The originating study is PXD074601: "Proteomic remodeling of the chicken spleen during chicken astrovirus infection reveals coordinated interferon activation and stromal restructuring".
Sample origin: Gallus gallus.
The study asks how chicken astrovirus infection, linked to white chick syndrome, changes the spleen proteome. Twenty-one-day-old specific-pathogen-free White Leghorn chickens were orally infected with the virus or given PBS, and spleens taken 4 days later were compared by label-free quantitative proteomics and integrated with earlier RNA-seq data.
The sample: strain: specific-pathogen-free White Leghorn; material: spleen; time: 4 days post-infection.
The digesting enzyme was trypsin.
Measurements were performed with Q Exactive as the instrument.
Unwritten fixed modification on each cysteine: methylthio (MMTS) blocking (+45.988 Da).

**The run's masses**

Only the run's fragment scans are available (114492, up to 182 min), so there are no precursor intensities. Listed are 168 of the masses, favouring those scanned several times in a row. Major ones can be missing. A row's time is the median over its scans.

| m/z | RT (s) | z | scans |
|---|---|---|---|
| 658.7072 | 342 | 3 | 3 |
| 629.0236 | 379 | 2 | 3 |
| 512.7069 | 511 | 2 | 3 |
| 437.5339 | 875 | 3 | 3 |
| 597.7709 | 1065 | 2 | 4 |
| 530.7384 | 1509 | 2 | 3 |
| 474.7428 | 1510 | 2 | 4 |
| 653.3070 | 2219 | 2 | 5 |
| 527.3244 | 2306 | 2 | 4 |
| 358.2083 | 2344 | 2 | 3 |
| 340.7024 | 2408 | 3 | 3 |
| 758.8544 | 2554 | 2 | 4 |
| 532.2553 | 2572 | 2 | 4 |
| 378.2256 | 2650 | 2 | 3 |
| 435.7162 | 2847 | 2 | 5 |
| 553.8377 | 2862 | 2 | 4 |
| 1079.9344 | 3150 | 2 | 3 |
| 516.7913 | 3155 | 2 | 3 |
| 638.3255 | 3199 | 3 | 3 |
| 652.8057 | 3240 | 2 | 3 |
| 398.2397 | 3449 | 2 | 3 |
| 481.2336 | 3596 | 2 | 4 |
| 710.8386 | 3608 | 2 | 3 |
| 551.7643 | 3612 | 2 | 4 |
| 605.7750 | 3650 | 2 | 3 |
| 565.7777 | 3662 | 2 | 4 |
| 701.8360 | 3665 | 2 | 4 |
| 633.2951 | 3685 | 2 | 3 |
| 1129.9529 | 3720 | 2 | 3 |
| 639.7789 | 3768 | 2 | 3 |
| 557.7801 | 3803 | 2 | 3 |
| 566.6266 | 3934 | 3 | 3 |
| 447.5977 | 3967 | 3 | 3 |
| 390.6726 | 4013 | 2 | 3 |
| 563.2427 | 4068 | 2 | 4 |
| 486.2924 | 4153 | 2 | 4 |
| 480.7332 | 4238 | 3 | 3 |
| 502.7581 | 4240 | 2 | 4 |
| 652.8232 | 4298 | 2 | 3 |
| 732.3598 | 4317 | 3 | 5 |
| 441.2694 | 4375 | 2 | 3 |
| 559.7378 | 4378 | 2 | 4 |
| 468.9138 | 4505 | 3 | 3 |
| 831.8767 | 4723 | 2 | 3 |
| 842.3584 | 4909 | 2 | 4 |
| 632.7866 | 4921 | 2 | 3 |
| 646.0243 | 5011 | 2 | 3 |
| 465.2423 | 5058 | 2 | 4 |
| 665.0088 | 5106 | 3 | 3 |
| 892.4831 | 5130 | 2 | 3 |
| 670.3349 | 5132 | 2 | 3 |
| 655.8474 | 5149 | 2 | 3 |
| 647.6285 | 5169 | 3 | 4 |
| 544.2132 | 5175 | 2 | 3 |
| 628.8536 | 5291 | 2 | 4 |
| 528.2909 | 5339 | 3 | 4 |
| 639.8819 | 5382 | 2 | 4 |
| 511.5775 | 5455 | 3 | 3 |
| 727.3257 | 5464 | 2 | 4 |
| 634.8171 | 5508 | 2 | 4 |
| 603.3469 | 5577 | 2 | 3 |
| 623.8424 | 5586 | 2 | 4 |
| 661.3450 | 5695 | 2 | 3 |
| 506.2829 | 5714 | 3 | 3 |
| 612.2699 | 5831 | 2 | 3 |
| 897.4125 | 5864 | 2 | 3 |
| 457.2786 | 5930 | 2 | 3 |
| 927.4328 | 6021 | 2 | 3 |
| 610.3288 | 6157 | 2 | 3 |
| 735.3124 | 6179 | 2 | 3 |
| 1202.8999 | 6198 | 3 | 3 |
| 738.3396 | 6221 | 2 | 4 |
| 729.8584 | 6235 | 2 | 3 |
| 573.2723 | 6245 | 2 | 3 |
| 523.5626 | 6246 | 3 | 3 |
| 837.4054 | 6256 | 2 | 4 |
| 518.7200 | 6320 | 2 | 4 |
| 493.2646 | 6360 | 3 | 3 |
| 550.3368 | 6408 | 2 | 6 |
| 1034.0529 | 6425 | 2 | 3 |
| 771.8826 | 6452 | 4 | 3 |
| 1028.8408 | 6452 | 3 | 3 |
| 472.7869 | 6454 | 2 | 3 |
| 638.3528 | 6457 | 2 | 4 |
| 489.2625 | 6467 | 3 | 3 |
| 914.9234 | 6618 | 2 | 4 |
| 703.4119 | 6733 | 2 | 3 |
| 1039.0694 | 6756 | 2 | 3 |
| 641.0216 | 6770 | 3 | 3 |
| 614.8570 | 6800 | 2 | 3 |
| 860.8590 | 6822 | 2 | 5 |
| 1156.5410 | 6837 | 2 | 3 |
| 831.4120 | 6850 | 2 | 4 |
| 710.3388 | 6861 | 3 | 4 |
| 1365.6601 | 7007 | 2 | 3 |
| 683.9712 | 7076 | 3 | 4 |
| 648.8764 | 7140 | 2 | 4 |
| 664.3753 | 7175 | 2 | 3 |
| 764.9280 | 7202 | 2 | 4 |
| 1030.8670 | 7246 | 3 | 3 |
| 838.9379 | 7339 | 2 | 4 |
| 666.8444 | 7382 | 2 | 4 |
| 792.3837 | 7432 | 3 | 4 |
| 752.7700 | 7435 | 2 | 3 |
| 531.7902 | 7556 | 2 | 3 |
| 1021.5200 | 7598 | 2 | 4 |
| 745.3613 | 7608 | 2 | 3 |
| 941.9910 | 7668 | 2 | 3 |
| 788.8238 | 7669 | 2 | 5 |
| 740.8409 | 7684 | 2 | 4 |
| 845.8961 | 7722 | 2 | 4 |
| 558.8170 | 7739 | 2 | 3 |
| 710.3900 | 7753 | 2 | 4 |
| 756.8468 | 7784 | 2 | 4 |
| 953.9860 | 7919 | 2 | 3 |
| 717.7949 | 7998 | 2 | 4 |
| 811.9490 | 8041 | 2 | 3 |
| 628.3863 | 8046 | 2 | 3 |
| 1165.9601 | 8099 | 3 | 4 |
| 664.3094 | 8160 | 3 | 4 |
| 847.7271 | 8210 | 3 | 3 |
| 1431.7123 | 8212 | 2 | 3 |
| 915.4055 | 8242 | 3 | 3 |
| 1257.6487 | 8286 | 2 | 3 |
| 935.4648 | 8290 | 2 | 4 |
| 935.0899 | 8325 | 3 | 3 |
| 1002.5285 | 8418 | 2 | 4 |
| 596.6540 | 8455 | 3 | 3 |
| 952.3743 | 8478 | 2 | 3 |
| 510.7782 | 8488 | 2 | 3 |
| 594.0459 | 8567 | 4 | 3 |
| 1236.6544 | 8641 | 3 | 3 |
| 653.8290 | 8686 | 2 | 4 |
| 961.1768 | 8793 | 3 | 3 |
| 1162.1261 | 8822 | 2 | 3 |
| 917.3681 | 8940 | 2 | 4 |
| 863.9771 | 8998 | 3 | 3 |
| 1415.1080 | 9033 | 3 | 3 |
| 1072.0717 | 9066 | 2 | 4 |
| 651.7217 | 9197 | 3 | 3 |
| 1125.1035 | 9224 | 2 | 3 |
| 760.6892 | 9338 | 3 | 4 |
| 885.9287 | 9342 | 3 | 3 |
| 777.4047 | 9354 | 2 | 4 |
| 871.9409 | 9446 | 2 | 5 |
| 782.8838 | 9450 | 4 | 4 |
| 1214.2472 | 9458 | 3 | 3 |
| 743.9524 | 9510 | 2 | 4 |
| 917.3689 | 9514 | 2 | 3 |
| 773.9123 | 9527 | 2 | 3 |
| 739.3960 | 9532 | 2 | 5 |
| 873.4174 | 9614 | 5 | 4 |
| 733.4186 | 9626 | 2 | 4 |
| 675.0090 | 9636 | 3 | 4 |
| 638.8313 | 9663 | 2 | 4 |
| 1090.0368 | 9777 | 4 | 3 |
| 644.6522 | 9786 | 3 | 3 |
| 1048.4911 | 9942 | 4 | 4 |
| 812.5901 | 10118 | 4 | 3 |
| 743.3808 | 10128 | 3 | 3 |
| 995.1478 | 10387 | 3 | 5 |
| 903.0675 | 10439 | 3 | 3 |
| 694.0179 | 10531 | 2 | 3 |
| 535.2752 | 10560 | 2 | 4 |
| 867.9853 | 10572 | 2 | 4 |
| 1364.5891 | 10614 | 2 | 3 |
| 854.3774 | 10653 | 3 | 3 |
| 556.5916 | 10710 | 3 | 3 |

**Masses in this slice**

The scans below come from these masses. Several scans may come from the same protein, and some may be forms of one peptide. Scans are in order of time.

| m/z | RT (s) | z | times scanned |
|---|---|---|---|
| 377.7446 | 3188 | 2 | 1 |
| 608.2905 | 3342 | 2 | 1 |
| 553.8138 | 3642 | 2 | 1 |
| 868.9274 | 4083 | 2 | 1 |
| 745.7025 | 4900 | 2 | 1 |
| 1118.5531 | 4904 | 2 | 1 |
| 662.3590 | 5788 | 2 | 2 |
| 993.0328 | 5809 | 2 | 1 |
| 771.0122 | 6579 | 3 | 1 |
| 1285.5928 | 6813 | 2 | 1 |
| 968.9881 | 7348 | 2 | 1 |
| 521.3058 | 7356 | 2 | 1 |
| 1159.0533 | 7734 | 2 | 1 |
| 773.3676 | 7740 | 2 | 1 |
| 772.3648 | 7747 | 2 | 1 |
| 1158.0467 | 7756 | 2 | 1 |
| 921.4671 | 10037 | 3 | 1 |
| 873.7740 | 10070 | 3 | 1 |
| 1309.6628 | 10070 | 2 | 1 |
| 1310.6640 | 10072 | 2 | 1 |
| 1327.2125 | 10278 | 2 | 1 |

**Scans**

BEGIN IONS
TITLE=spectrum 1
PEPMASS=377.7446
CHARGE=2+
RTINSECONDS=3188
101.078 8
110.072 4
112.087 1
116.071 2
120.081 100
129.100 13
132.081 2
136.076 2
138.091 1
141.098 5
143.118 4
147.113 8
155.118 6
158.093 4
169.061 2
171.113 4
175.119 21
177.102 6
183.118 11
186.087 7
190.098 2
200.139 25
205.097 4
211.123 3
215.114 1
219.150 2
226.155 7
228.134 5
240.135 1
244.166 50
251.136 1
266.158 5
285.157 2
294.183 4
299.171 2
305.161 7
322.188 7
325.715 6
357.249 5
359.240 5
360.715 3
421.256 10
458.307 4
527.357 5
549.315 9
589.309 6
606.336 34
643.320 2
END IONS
Annotated peaks: {"y1": 147.113, "y2": 244.166, "y3": 357.249, "y5": 527.357, "b2": 228.134, "b3": 299.171, "y2-H2O": 226.155, "a2": 200.139}
Potential peptides:
1. NLAVIPK, probability 98%
Protein: aldose reductase (AKR1B10, A0A8V0YKA1)

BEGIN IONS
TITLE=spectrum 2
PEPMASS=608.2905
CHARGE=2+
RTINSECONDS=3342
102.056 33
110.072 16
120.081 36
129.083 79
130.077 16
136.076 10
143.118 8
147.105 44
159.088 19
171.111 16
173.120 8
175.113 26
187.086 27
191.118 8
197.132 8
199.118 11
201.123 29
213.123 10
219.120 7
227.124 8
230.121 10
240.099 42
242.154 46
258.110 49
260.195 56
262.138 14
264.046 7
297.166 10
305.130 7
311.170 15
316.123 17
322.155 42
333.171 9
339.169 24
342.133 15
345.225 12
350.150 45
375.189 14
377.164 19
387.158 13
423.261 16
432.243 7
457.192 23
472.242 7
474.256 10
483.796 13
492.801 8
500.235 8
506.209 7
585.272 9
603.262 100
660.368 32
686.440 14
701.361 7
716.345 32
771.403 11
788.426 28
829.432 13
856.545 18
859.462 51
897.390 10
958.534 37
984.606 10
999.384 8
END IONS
Annotated peaks: {"y2": 262.138, "y3": 377.164, "y4": 506.209, "y5": 603.262, "y6": 716.345, "y7": 829.432, "b3": 258.110, "b4": 387.158, "b5": 500.235, "b3-H2O": 240.099, "a5": 472.242, "immonium E": 102.056}
Potential peptides:
1. AGEELLPEDDK, probability 99%
Protein: aldose reductase (AKR1B10, A0A8V0YKA1)
Probable second peptide in the scan: EQVAQSVEGLR/2 at m/z 608.32, with y3 345.225, y6 660.368, y7 788.426, y8 859.462, y9 958.534

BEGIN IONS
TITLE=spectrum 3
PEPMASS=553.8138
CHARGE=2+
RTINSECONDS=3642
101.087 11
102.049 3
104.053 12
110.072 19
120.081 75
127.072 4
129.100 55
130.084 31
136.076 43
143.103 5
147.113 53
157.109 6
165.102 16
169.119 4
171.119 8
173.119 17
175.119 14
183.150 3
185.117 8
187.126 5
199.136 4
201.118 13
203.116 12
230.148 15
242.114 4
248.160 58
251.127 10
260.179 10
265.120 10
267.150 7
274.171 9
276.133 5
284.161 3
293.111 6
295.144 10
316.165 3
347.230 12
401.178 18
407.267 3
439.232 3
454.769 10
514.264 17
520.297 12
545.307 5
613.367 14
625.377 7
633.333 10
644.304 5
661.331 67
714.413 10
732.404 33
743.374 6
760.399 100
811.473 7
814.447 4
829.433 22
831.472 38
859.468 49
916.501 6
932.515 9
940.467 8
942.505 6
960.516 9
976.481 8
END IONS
Annotated peaks: {"y1": 147.113, "y2": 248.160, "y3": 347.230, "b3": 401.178, "b4": 514.264, "b5": 661.331, "b6": 760.399, "b7": 859.468, "b8": 960.516, "y1-NH3": 130.084, "y2-H2O": 230.148, "y8-H2O": 932.515, "b5-NH3": 644.304, "b6-NH3": 743.374, "b8-H2O": 942.505, "a5": 633.333, "a6": 732.404, "a7": 831.472, "parent-NH3++": 545.307, "immonium F": 120.081}
Potential peptides:
1. REDLFVVTK, probability 99%
Protein: aldose reductase (AKR1B10, A0A8V0YKA1)

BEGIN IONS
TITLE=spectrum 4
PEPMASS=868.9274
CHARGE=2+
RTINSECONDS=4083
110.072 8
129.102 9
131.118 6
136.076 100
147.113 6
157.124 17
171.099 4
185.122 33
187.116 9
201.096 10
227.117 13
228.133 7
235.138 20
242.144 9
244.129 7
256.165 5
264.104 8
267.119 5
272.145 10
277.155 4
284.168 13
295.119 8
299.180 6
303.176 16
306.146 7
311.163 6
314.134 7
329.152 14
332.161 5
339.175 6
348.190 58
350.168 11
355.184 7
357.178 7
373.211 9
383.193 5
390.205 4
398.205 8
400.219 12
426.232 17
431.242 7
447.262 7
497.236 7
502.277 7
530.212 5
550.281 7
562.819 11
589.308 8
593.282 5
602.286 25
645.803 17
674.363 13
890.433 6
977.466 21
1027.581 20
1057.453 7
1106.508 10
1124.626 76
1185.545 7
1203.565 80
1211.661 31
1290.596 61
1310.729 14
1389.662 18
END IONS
Annotated peaks: {"y1": 147.113, "y2": 284.168, "y3": 431.242, "y4": 502.277, "y6": 674.363, "y8": 890.433, "y9": 977.466, "y10": 1106.508, "y11": 1203.565, "y11++": 602.286, "y12": 1290.596, "y12++": 645.803, "y13": 1389.662, "b3": 348.190, "b4": 447.262, "y1-H2O": 129.102, "y11-H2O": 1185.545, "y11-H2O++": 593.282, "int TAA": 244.129, "int LY": 277.155, "int SPE": 314.134, "int YVS-H2O": 332.161, "int YVS": 350.168, "int PESTD": 530.212, "immonium H": 110.072, "immonium Y": 136.076}
Potential peptides:
1. ALYVSPESTDTAAFHK, probability 99%
Protein: Carboxypeptidase (SCPEP1, A0A8V1AJ84)

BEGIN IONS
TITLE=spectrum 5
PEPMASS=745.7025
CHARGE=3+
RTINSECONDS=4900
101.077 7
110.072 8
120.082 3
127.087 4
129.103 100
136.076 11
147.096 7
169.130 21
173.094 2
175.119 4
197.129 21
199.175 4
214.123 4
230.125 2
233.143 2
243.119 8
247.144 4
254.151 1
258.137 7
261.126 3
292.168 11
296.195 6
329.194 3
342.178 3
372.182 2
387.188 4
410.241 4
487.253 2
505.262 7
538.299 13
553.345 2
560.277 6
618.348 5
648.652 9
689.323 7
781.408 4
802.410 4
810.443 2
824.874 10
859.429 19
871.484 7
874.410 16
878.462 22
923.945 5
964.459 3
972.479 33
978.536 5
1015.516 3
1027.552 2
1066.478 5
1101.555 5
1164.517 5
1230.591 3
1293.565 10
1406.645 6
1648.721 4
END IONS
Annotated peaks: {"y4": 505.262, "y5": 618.348, "y6": 781.408, "y7": 878.462, "y8": 1015.516, "y9": 1164.517, "y10": 1293.565, "y11": 1406.645, "y13": 1648.721, "y13++": 824.874, "y14++": 874.410, "y15++": 923.945, "y16++": 972.479, "y16+++": 648.652, "b2": 292.168, "y1-H2O": 129.103, "y3-NH3": 387.188, "y4-H2O": 487.253, "int PVV": 296.195, "int VNQ": 342.178, "int PVVN": 410.241, "int PVVNQ": 538.299, "immonium H": 110.072, "immonium Y": 136.076}
Potential peptides:
1. YKPVVNQIECHPYLTQEK, probability 99%
Protein: aldose reductase (AKR1B10, A0A8V0YKA1)

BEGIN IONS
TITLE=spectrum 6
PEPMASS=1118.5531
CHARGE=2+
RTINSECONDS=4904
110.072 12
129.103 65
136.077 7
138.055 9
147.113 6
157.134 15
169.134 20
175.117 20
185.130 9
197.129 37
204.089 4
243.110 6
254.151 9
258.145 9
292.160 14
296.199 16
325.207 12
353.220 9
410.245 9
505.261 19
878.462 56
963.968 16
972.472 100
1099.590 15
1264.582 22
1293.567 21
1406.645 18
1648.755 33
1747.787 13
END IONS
Annotated peaks: {"y1": 147.113, "y4": 505.261, "y7": 878.462, "y10": 1293.567, "y11": 1406.645, "y13": 1648.755, "y14": 1747.787, "y16++": 972.472, "b2": 292.160, "y1-H2O": 129.103, "y2-H2O": 258.145, "y16-NH3++": 963.968, "int PV-CO": 169.134, "int PV": 197.129, "int NQ": 243.110, "int PVV": 296.199, "immonium H": 110.072, "immonium Y": 136.077}
Potential peptides:
1. YKPVVNQIECHPYLTQEK selected as M+1, probability 90%
Protein: aldose reductase (AKR1B10, A0A8V0YKA1)

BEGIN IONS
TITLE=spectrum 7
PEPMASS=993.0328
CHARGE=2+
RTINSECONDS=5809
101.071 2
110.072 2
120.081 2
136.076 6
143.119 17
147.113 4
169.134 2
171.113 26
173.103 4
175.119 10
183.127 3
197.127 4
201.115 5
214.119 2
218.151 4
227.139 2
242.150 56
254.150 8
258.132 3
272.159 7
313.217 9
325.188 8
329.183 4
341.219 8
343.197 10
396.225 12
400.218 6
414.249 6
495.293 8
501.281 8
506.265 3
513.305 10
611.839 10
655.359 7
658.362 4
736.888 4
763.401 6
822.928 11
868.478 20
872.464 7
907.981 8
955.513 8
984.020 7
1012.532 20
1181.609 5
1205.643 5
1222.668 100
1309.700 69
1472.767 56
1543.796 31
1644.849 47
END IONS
Annotated peaks: {"y1": 147.113, "y2": 218.151, "y4": 501.281, "y7": 868.478, "y8": 955.513, "y9": 1012.532, "y11": 1222.668, "y11++": 611.839, "y12": 1309.700, "y12++": 655.359, "y13": 1472.767, "y13++": 736.888, "y14": 1543.796, "y15": 1644.849, "y15++": 822.928, "y16++": 872.464, "y17++": 907.981, "b2": 171.113, "b3": 242.150, "b4": 341.219, "b6": 513.305, "b8": 763.401, "y11-NH3": 1205.643, "b6-H2O": 495.293, "b7-H2O": 658.362, "a2": 143.119, "int AVT-H2O": 254.150, "int AVT": 272.159, "int AVTA": 343.197, "immonium Y": 136.076}
Potential peptides:
1. GIAVTAYSPLGSPNRPWAK, probability 99%
Protein: aldose reductase (AKR1B10, A0A8V0YKA1)

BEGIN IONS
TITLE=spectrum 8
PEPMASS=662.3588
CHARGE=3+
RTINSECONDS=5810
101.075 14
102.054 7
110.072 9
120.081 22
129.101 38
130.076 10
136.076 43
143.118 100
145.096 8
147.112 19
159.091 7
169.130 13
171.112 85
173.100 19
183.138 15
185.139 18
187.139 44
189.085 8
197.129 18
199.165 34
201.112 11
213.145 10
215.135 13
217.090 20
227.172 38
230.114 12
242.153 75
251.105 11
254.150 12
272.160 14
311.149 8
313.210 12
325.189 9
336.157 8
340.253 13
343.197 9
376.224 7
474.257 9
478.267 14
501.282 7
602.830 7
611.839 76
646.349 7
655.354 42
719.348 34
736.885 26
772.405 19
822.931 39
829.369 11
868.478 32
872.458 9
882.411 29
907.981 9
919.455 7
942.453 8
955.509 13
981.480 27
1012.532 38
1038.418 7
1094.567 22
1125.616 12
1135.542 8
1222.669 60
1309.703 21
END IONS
Same neutral mass as scan 7, in a different charge state and at about the same time. The peaks in common include scan 7's y11, y11++, y12, y12++, y13++, y15++, y16++ and y17++.
Annotated peaks: {"y1": 147.112, "y4": 501.282, "y7": 868.478, "y8": 955.509, "y9": 1012.532, "y10": 1125.616, "y11": 1222.669, "y11++": 611.839, "y12": 1309.703, "y12++": 655.354, "y13++": 736.885, "y14++": 772.405, "y15++": 822.931, "y16++": 872.458, "y17++": 907.981, "b2": 171.112, "b3": 242.153, "y1-H2O": 129.101, "y11-H2O++": 602.830, "y12-H2O++": 646.349, "a2": 143.118, "int YS": 251.105, "int AVT-H2O": 254.150, "int AVT": 272.160, "int TAY": 336.157, "int AVTA": 343.197, "immonium Y": 136.076, "immonium W": 159.091}
Potential peptides:
1. GIAVTAYSPLGSPNRPWAK, probability 99%
Protein: aldose reductase (AKR1B10, A0A8V0YKA1)

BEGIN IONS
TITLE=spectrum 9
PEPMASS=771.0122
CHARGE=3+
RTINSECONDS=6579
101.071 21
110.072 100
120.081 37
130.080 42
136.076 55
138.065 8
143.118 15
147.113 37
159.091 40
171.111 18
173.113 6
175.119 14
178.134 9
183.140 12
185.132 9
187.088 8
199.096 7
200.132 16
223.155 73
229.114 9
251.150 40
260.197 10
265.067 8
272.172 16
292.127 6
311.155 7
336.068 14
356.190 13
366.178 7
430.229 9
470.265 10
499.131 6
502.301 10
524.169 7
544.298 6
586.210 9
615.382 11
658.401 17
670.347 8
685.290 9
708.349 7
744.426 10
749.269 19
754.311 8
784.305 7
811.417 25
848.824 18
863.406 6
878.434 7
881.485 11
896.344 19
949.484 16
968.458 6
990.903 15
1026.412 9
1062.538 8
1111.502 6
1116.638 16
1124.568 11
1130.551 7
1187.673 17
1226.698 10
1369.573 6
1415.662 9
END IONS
Annotated peaks: {"y1": 147.113, "y2": 260.197, "y5": 502.301, "y6": 615.382, "y7": 744.426, "y8": 881.485, "y10": 1124.568, "y12++": 708.349, "y14++": 863.406, "b2": 251.150, "b3": 366.178, "b5": 586.210, "b6": 749.269, "b7": 896.344, "b12++": 784.305, "b13++": 848.824, "b16++": 990.903, "b17++": 1026.412, "a2": 223.155, "int IG-CO": 143.118, "int IG": 171.111, "int YQ": 292.127, "int DCA": 336.068, "int IGNA": 356.190, "int DCAY": 499.131, "immonium Q": 101.071, "immonium H": 110.072, "immonium F": 120.081, "immonium Y": 136.076}
Potential peptides:
1. HIDCAYFYQNEHEIGNAIK, probability 99%
Protein: aldose reductase (AKR1B10, A0A8V0YKA1)

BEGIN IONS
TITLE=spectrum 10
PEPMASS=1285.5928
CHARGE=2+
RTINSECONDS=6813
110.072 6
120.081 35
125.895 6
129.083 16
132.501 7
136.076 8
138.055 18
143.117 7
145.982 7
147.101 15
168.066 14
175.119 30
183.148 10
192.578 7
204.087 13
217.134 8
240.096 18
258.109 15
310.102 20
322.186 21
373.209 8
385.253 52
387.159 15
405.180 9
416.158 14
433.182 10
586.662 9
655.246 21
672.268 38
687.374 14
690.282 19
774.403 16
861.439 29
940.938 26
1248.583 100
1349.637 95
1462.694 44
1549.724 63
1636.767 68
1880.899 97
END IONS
Annotated peaks: {"y1": 175.119, "y3": 385.253, "y6": 687.374, "y7": 774.403, "y8": 861.439, "y12": 1248.583, "y13": 1349.637, "y14": 1462.694, "y15": 1549.724, "y16": 1636.767, "y18": 1880.899, "y18++": 940.938, "b2": 258.109, "b3": 405.180, "b6": 690.282, "b2-H2O": 240.096, "b3-H2O": 387.159, "b6-H2O": 672.268, "int FGNN": 433.182, "immonium F": 120.081}
Potential peptides:
1. EQFGNNPFSSLTGNSESSSSQPLR, probability 99%
Protein: Ubiquilin-4 (RCJMB04_5b12, Q5ZLR8)

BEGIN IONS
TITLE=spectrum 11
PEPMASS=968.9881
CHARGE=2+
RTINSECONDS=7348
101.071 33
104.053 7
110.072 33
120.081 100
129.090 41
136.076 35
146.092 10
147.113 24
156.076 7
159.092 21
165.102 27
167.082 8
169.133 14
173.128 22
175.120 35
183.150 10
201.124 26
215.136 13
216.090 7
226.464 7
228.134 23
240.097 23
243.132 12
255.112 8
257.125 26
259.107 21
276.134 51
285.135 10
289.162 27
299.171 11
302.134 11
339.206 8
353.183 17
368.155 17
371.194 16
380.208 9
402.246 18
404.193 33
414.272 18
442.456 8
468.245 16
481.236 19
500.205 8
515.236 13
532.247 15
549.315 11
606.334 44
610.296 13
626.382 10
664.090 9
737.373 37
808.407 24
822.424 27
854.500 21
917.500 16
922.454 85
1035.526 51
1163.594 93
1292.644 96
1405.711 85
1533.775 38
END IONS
Annotated peaks: {"y1": 175.120, "y2": 289.162, "y3": 402.246, "y4": 549.315, "y5": 606.334, "y6": 737.373, "y7": 808.407, "y8": 922.454, "y9": 1035.526, "y10": 1163.594, "y11": 1292.644, "y12": 1405.711, "y13": 1533.775, "b2": 276.134, "b3": 404.193, "b4": 532.247, "y14-H2O++": 822.424, "b2-NH3": 259.107, "int LN": 228.134, "int LE": 243.132, "int QQ": 257.125, "int LNA": 299.171, "int QLE-H2O": 353.183, "int QLE": 371.194, "immonium Q": 101.071, "immonium M": 104.053, "immonium F": 120.081}
Potential peptides:
1. FQQQLEQLNAMGFINR, probability 99%
Protein: Ubiquilin-4 (RCJMB04_5b12, Q5ZLR8)

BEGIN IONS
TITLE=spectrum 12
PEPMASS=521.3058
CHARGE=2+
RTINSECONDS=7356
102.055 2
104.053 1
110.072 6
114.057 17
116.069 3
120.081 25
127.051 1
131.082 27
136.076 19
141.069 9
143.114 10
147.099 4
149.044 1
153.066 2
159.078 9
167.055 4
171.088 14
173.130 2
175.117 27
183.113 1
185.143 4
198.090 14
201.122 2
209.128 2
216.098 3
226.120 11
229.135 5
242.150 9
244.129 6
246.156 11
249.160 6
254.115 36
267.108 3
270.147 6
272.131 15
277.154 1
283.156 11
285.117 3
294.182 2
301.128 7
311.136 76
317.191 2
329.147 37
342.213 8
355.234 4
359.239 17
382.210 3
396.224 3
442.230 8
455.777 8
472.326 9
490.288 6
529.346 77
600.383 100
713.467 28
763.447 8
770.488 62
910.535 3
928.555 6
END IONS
Annotated peaks: {"y1": 175.117, "y2": 246.156, "y5": 529.346, "y6": 600.383, "b4": 442.230, "int AQE-H2O": 311.136, "int AQE": 329.147, "int AALV": 355.234, "immonium E": 102.055}
Potential peptides:
1. LAQEAALVAR, probability 80%
2. anything else, probability 20%
Protein: Glutamate receptor (GRIK4, A0A8V1A4D7), if the peptide is right

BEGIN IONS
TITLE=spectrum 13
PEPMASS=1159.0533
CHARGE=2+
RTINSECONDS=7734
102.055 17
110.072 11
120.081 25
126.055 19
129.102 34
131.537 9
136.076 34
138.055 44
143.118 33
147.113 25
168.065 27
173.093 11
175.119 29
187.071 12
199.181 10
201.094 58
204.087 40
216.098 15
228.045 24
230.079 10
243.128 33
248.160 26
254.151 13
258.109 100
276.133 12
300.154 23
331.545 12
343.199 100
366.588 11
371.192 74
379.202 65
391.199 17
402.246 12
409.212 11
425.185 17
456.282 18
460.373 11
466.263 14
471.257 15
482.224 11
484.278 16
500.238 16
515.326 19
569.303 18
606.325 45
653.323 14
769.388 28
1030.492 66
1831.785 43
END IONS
Annotated peaks: {"y1": 147.113, "y2": 248.160, "y3": 379.202, "y5": 606.325, "y6": 769.388, "y8": 1030.492, "y15": 1831.785, "b3": 258.109, "b4": 371.192, "b5": 484.278, "y1-H2O": 129.102, "b5-H2O": 466.263, "a2": 173.093, "a4": 343.199, "a5": 456.282, "int EG": 187.071, "int NT": 216.098, "int DN": 230.079, "int EGI": 300.154, "int YNI": 391.199, "int NFY": 425.185, "immonium E": 102.055, "immonium F": 120.081, "immonium Y": 136.076}
Potential peptides:
1. AEGIIEENTDNVNFYNIMTK selected as M+2, probability 90%
Protein: Carboxypeptidase (SCPEP1, A0A8V1AJ84)

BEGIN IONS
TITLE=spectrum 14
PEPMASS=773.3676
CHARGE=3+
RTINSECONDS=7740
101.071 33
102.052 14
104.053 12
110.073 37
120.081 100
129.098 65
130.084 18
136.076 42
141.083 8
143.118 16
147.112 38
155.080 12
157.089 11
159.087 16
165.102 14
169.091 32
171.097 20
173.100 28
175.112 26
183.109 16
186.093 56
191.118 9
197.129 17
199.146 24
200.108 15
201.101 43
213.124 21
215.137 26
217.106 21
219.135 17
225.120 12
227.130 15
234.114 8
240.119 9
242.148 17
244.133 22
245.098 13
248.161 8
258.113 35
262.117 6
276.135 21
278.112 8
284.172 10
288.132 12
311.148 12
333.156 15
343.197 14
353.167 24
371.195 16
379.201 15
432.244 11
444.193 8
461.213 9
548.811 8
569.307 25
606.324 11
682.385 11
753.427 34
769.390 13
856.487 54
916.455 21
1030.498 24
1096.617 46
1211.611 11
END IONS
Annotated peaks: {"y1": 147.112, "y2": 248.161, "y3": 379.201, "y5": 606.324, "y6": 769.390, "y7": 916.455, "y8": 1030.498, "b3": 258.113, "b4": 371.195, "y1-NH3": 130.084, "a4": 343.197, "immonium M": 104.053, "immonium F": 120.081, "immonium Y": 136.076}
Potential peptides:
1. AEGIIEENTDNVNFYNIMTK selected as M+3, probability 70%
2. AEGIIEEN[+0.9840]TDNVNFYNIMTK selected as M+2, probability 10%
3. AEGIIEENTDN[+0.9840]VNFYNIMTK selected as M+2, probability 10%
Protein: Carboxypeptidase (SCPEP1, A0A8V1AJ84)

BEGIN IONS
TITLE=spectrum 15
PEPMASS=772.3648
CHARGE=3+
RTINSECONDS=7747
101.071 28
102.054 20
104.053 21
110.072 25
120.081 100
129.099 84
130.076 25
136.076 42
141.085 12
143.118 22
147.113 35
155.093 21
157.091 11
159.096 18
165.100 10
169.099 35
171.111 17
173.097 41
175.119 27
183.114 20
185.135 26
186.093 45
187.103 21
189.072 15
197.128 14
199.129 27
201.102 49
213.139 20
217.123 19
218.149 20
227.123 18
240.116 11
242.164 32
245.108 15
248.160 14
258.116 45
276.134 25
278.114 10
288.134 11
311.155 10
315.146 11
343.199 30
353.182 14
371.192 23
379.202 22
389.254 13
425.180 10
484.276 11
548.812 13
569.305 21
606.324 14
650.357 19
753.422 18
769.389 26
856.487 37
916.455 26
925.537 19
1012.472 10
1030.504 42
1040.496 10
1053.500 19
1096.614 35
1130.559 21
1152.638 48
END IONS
Annotated peaks: {"y1": 147.113, "y2": 248.160, "y3": 379.202, "y5": 606.324, "y6": 769.389, "y7": 916.455, "y8": 1030.504, "b4": 371.192, "b5": 484.276, "y8-H2O": 1012.472, "b4-H2O": 353.182, "a4": 343.199, "int NFY": 425.180, "immonium E": 102.054, "immonium M": 104.053, "immonium F": 120.081, "immonium Y": 136.076}
Potential peptides:
1. AEGIIEENTDNVNFYNIMTK, probability 90%
Protein: Carboxypeptidase (SCPEP1, A0A8V1AJ84)

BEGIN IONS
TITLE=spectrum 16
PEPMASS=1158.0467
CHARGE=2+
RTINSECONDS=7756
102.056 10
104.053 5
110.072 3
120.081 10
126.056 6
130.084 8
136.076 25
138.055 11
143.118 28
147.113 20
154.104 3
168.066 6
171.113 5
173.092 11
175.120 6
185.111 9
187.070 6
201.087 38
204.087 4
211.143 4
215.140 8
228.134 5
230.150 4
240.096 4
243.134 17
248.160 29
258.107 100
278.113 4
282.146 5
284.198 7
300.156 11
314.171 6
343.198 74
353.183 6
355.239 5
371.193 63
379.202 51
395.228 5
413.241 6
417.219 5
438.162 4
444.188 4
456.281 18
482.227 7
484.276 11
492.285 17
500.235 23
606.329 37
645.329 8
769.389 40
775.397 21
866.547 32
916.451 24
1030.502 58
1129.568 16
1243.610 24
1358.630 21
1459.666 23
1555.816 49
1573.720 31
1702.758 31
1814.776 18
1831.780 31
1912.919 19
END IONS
The same neutral mass as scan 15, in a different charge state and at about the same time. The peaks in common include that scan's b5, y1, y2, y3, y5, y6, y7 and y8.
Annotated peaks: {"y1": 147.113, "y2": 248.160, "y3": 379.202, "y4": 492.285, "y5": 606.329, "y6": 769.389, "y7": 916.451, "y8": 1030.502, "y9": 1129.568, "y10": 1243.610, "y11": 1358.630, "y12": 1459.666, "y13": 1573.720, "y14": 1702.758, "y15": 1831.780, "b2": 201.087, "b3": 258.107, "b4": 371.193, "b5": 484.276, "y1-NH3": 130.084, "y2-H2O": 230.150, "y15-NH3": 1814.776, "b3-H2O": 240.096, "b4-H2O": 353.183, "a2": 173.092, "a4": 343.198, "a5": 456.281, "int GI-CO": 143.118, "int GI": 171.113, "int EG": 187.070, "int IE-CO": 215.140, "int NI": 228.134, "int IE": 243.134, "int YN": 278.113, "int EGI-H2O": 282.146, "int GII": 284.198, "int EGI": 300.156, "int EGII": 413.241, "immonium E": 102.056, "immonium M": 104.053, "immonium F": 120.081, "immonium Y": 136.076}
Potential peptides:
1. AEGIIEENTDNVNFYNIMTK, probability 99%
Protein: Carboxypeptidase (SCPEP1, A0A8V1AJ84)

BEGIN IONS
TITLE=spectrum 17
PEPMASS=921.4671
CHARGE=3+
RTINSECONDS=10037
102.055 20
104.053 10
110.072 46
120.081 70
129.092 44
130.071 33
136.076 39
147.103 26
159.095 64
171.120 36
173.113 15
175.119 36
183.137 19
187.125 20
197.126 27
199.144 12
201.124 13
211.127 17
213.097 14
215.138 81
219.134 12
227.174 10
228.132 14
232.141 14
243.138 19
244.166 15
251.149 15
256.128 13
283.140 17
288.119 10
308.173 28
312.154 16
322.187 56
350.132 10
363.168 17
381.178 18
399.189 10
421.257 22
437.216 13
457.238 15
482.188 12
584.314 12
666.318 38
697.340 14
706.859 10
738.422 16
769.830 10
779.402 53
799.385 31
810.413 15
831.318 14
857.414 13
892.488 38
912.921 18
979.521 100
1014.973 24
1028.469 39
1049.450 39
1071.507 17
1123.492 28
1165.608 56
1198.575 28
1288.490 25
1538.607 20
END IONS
Annotated peaks: {"y1": 175.119, "y2": 322.187, "y3": 437.216, "y5": 666.318, "y6": 779.402, "y7": 892.488, "y8": 979.521, "y9": 1165.608, "b3": 308.173, "b4": 421.257, "b5": 584.314, "b8": 857.414, "b10": 1028.469, "b12": 1198.575, "b14++": 706.859, "int SI": 201.124, "int LT": 215.138, "int II": 227.174, "int NI": 228.132, "int LH": 251.149, "immonium H": 110.072, "immonium F": 120.081, "immonium Y": 136.076}
Potential peptides:
1. GLHLYGTDGNIGLTNAWSIIQTDFR, probability 99%
Protein: Tetraspanin (TSPAN4, A0A8V1A4L1)

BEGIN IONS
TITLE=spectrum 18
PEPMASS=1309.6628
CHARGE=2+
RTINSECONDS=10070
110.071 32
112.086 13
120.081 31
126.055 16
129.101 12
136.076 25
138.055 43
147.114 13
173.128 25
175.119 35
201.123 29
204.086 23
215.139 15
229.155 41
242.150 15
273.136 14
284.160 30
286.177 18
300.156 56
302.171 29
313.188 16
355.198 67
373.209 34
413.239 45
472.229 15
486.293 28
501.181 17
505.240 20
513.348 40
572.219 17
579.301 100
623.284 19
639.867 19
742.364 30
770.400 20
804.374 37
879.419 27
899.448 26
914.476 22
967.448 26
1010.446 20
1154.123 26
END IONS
Annotated peaks: {"y1": 147.114, "y5": 579.301, "y6": 742.364, "y7": 879.419, "b2": 201.123, "b3": 302.171, "b4": 373.209, "b5": 486.293, "y1-H2O": 129.101, "b3-H2O": 284.160, "b4-H2O": 355.198, "a2": 173.128, "int LT": 215.139, "int LQ": 242.150, "int LTA": 286.177, "int ALQ": 313.188, "immonium H": 110.071, "immonium F": 120.081, "immonium Y": 136.076}
Potential peptides:
1. SLTALQLDYVDLYLMHYPMGFK, probability 90%
Protein: aldose reductase (AKR1B10, A0A8V0YKA1)

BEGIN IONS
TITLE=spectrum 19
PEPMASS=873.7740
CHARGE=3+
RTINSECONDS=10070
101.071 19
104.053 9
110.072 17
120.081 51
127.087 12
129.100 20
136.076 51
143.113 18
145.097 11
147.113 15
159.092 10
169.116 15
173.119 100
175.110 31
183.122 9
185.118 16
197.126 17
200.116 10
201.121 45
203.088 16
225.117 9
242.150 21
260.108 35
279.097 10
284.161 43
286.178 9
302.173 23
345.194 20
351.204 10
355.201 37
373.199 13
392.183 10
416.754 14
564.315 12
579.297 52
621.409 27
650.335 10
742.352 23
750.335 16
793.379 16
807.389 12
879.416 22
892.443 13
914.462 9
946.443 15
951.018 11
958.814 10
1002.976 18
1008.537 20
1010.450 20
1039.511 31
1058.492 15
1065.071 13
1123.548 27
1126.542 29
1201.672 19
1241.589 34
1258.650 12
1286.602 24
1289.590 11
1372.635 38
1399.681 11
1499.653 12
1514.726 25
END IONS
Annotated peaks: {"y1": 147.113, "y3": 351.204, "y5": 579.297, "y6": 742.352, "y7": 879.416, "y8": 1010.450, "y9": 1123.548, "y10": 1286.602, "y11": 1399.681, "y12": 1514.726, "y13++": 807.389, "y15++": 946.443, "y16++": 1002.976, "b2": 201.121, "b3": 302.173, "y1-H2O": 129.100, "y17-NH3++": 1058.492, "b3-H2O": 284.161, "b4-H2O": 355.201, "int LQ": 242.150, "int DY": 279.097, "int LTA": 286.178, "int LDY": 392.183, "immonium Q": 101.071, "immonium M": 104.053, "immonium H": 110.072, "immonium F": 120.081, "immonium Y": 136.076}
Potential peptides:
1. SLTALQLDYVDLYLMHYPMGFK selected as M+1, probability 99%
Protein: aldose reductase (AKR1B10, A0A8V0YKA1)

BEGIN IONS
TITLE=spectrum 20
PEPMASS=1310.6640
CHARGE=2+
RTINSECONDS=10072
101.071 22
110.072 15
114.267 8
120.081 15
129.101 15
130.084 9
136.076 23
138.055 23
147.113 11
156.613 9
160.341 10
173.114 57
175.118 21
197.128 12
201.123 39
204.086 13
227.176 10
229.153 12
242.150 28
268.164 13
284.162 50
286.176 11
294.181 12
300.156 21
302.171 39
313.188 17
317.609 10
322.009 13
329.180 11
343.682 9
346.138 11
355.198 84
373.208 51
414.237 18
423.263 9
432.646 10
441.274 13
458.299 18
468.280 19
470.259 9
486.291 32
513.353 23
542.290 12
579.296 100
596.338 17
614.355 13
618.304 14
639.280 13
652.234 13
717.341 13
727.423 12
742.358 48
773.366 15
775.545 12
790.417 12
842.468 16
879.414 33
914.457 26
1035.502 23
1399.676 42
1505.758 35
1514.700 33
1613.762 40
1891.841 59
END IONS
Annotated peaks: {"y1": 147.113, "y2": 294.181, "y5": 579.296, "y6": 742.358, "y7": 879.414, "y11": 1399.676, "y12": 1514.700, "y13": 1613.762, "y15": 1891.841, "b2": 201.123, "b3": 302.171, "b4": 373.208, "b5": 486.291, "b6": 614.355, "b7": 727.423, "b8": 842.468, "y1-H2O": 129.101, "y1-NH3": 130.084, "b3-H2O": 284.162, "b4-H2O": 355.198, "b5-H2O": 468.280, "b6-H2O": 596.338, "a5": 458.299, "int LQ": 242.150, "int LTA-H2O": 268.164, "int LTA": 286.176, "int ALQ": 313.188, "int TALQ": 414.237, "int LQLD": 470.259, "immonium Q": 101.071, "immonium H": 110.072, "immonium F": 120.081, "immonium Y": 136.076}
Potential peptides:
1. SLTALQLDYVDLYLMHYPMGFK selected as M+2, probability 99%
Protein: aldose reductase (AKR1B10, A0A8V0YKA1)

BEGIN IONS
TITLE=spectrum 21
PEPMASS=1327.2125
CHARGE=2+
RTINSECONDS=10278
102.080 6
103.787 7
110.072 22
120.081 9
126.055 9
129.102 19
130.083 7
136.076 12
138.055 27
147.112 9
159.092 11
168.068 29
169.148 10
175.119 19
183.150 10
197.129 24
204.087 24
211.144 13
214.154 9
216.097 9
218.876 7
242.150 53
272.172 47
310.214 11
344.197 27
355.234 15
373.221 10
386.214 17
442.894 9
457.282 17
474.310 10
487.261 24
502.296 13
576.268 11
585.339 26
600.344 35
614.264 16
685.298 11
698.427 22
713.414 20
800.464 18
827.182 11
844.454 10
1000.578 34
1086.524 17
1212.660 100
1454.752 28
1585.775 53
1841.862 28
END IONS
Annotated peaks: {"y1": 175.119, "y2": 272.172, "y3": 386.214, "y4": 487.261, "y5": 600.344, "y7": 800.464, "y9": 1000.578, "y11": 1212.660, "y13": 1454.752, "b2": 242.150, "b3": 355.234, "b6": 698.427, "a2": 214.154, "int LP-CO": 183.150, "int PV": 197.129, "int LP": 211.144, "int TN": 216.097, "int LPV": 310.214, "int PVF": 344.197, "int LPVF": 457.282, "int PVFLQ": 585.339, "immonium F": 120.081}
Potential peptides:
1. LQLPVFLQQMQNPDSLSILTNPR selected as M+1, probability 98%
Protein: Ubiquilin-4 (RCJMB04_5b12, Q5ZLR8)

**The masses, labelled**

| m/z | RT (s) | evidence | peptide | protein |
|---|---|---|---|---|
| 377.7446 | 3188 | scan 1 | NLAVIPK | AKR1B10 |
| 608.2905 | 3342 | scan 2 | AGEELLPEDDK | AKR1B10 |
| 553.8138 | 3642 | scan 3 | REDLFVVTK | AKR1B10 |
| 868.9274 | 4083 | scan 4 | ALYVSPESTDTAAFHK | SCPEP1 |
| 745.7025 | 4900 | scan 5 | YKPVVNQIECHPYLTQEK | AKR1B10 |
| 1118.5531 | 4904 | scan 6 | YKPVVNQIECHPYLTQEK selected as M+1 | AKR1B10 |
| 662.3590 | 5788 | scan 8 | GIAVTAYSPLGSPNRPWAK | AKR1B10 |
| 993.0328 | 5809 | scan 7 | GIAVTAYSPLGSPNRPWAK | AKR1B10 |
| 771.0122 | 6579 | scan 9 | HIDCAYFYQNEHEIGNAIK | AKR1B10 |
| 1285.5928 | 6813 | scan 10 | EQFGNNPFSSLTGNSESSSSQPLR | Ubiquilin-4 (Q5ZLR8) |
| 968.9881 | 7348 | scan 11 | FQQQLEQLNAMGFINR | Ubiquilin-4 (Q5ZLR8) |
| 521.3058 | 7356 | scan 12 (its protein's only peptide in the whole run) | LAQEAALVAR (uncertain) | GRIK4, if the peptide is right (rests on one peptide) |
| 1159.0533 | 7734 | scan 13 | AEGIIEENTDNVNFYNIMTK selected as M+2 | SCPEP1 |
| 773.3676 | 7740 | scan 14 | AEGIIEENTDNVNFYNIMTK selected as M+3 (uncertain) | SCPEP1 |
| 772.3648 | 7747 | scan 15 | AEGIIEENTDNVNFYNIMTK | SCPEP1 |
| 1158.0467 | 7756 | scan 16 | AEGIIEENTDNVNFYNIMTK | SCPEP1 |
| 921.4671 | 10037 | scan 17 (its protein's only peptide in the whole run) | GLHLYGTDGNIGLTNAWSIIQTDFR | TSPAN4 (rests on one peptide) |
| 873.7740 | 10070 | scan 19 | SLTALQLDYVDLYLMHYPMGFK selected as M+1 | AKR1B10 |
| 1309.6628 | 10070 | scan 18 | SLTALQLDYVDLYLMHYPMGFK | AKR1B10 |
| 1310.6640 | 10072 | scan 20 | SLTALQLDYVDLYLMHYPMGFK selected as M+2 | AKR1B10 |
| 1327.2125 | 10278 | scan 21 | LQLPVFLQQMQNPDSLSILTNPR selected as M+1 | Ubiquilin-4 (Q5ZLR8) |

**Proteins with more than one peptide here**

- Scans 1, 2, 3, 5, 6, 7, 8, 9, 18, 19 and 20: 7 peptides of aldose reductase (AKR1B10, A0A8V0YKA1). These scans cover residues 43-61, 71-79, 97-129, 179-196, 205-223 and 258-264 of its 326 residues.
- Scans 4, 13, 14, 15 and 16: 2 peptides of Carboxypeptidase (SCPEP1, A0A8V1AJ84). These scans cover residues 278-297 and 420-435 of its 472 residues.
- Scans 10, 11 and 21: 3 peptides of Ubiquilin-4 (RCJMB04_5b12, Q5ZLR8). These scans cover residues 307-330, 450-472 and 564-579 of its 606 residues.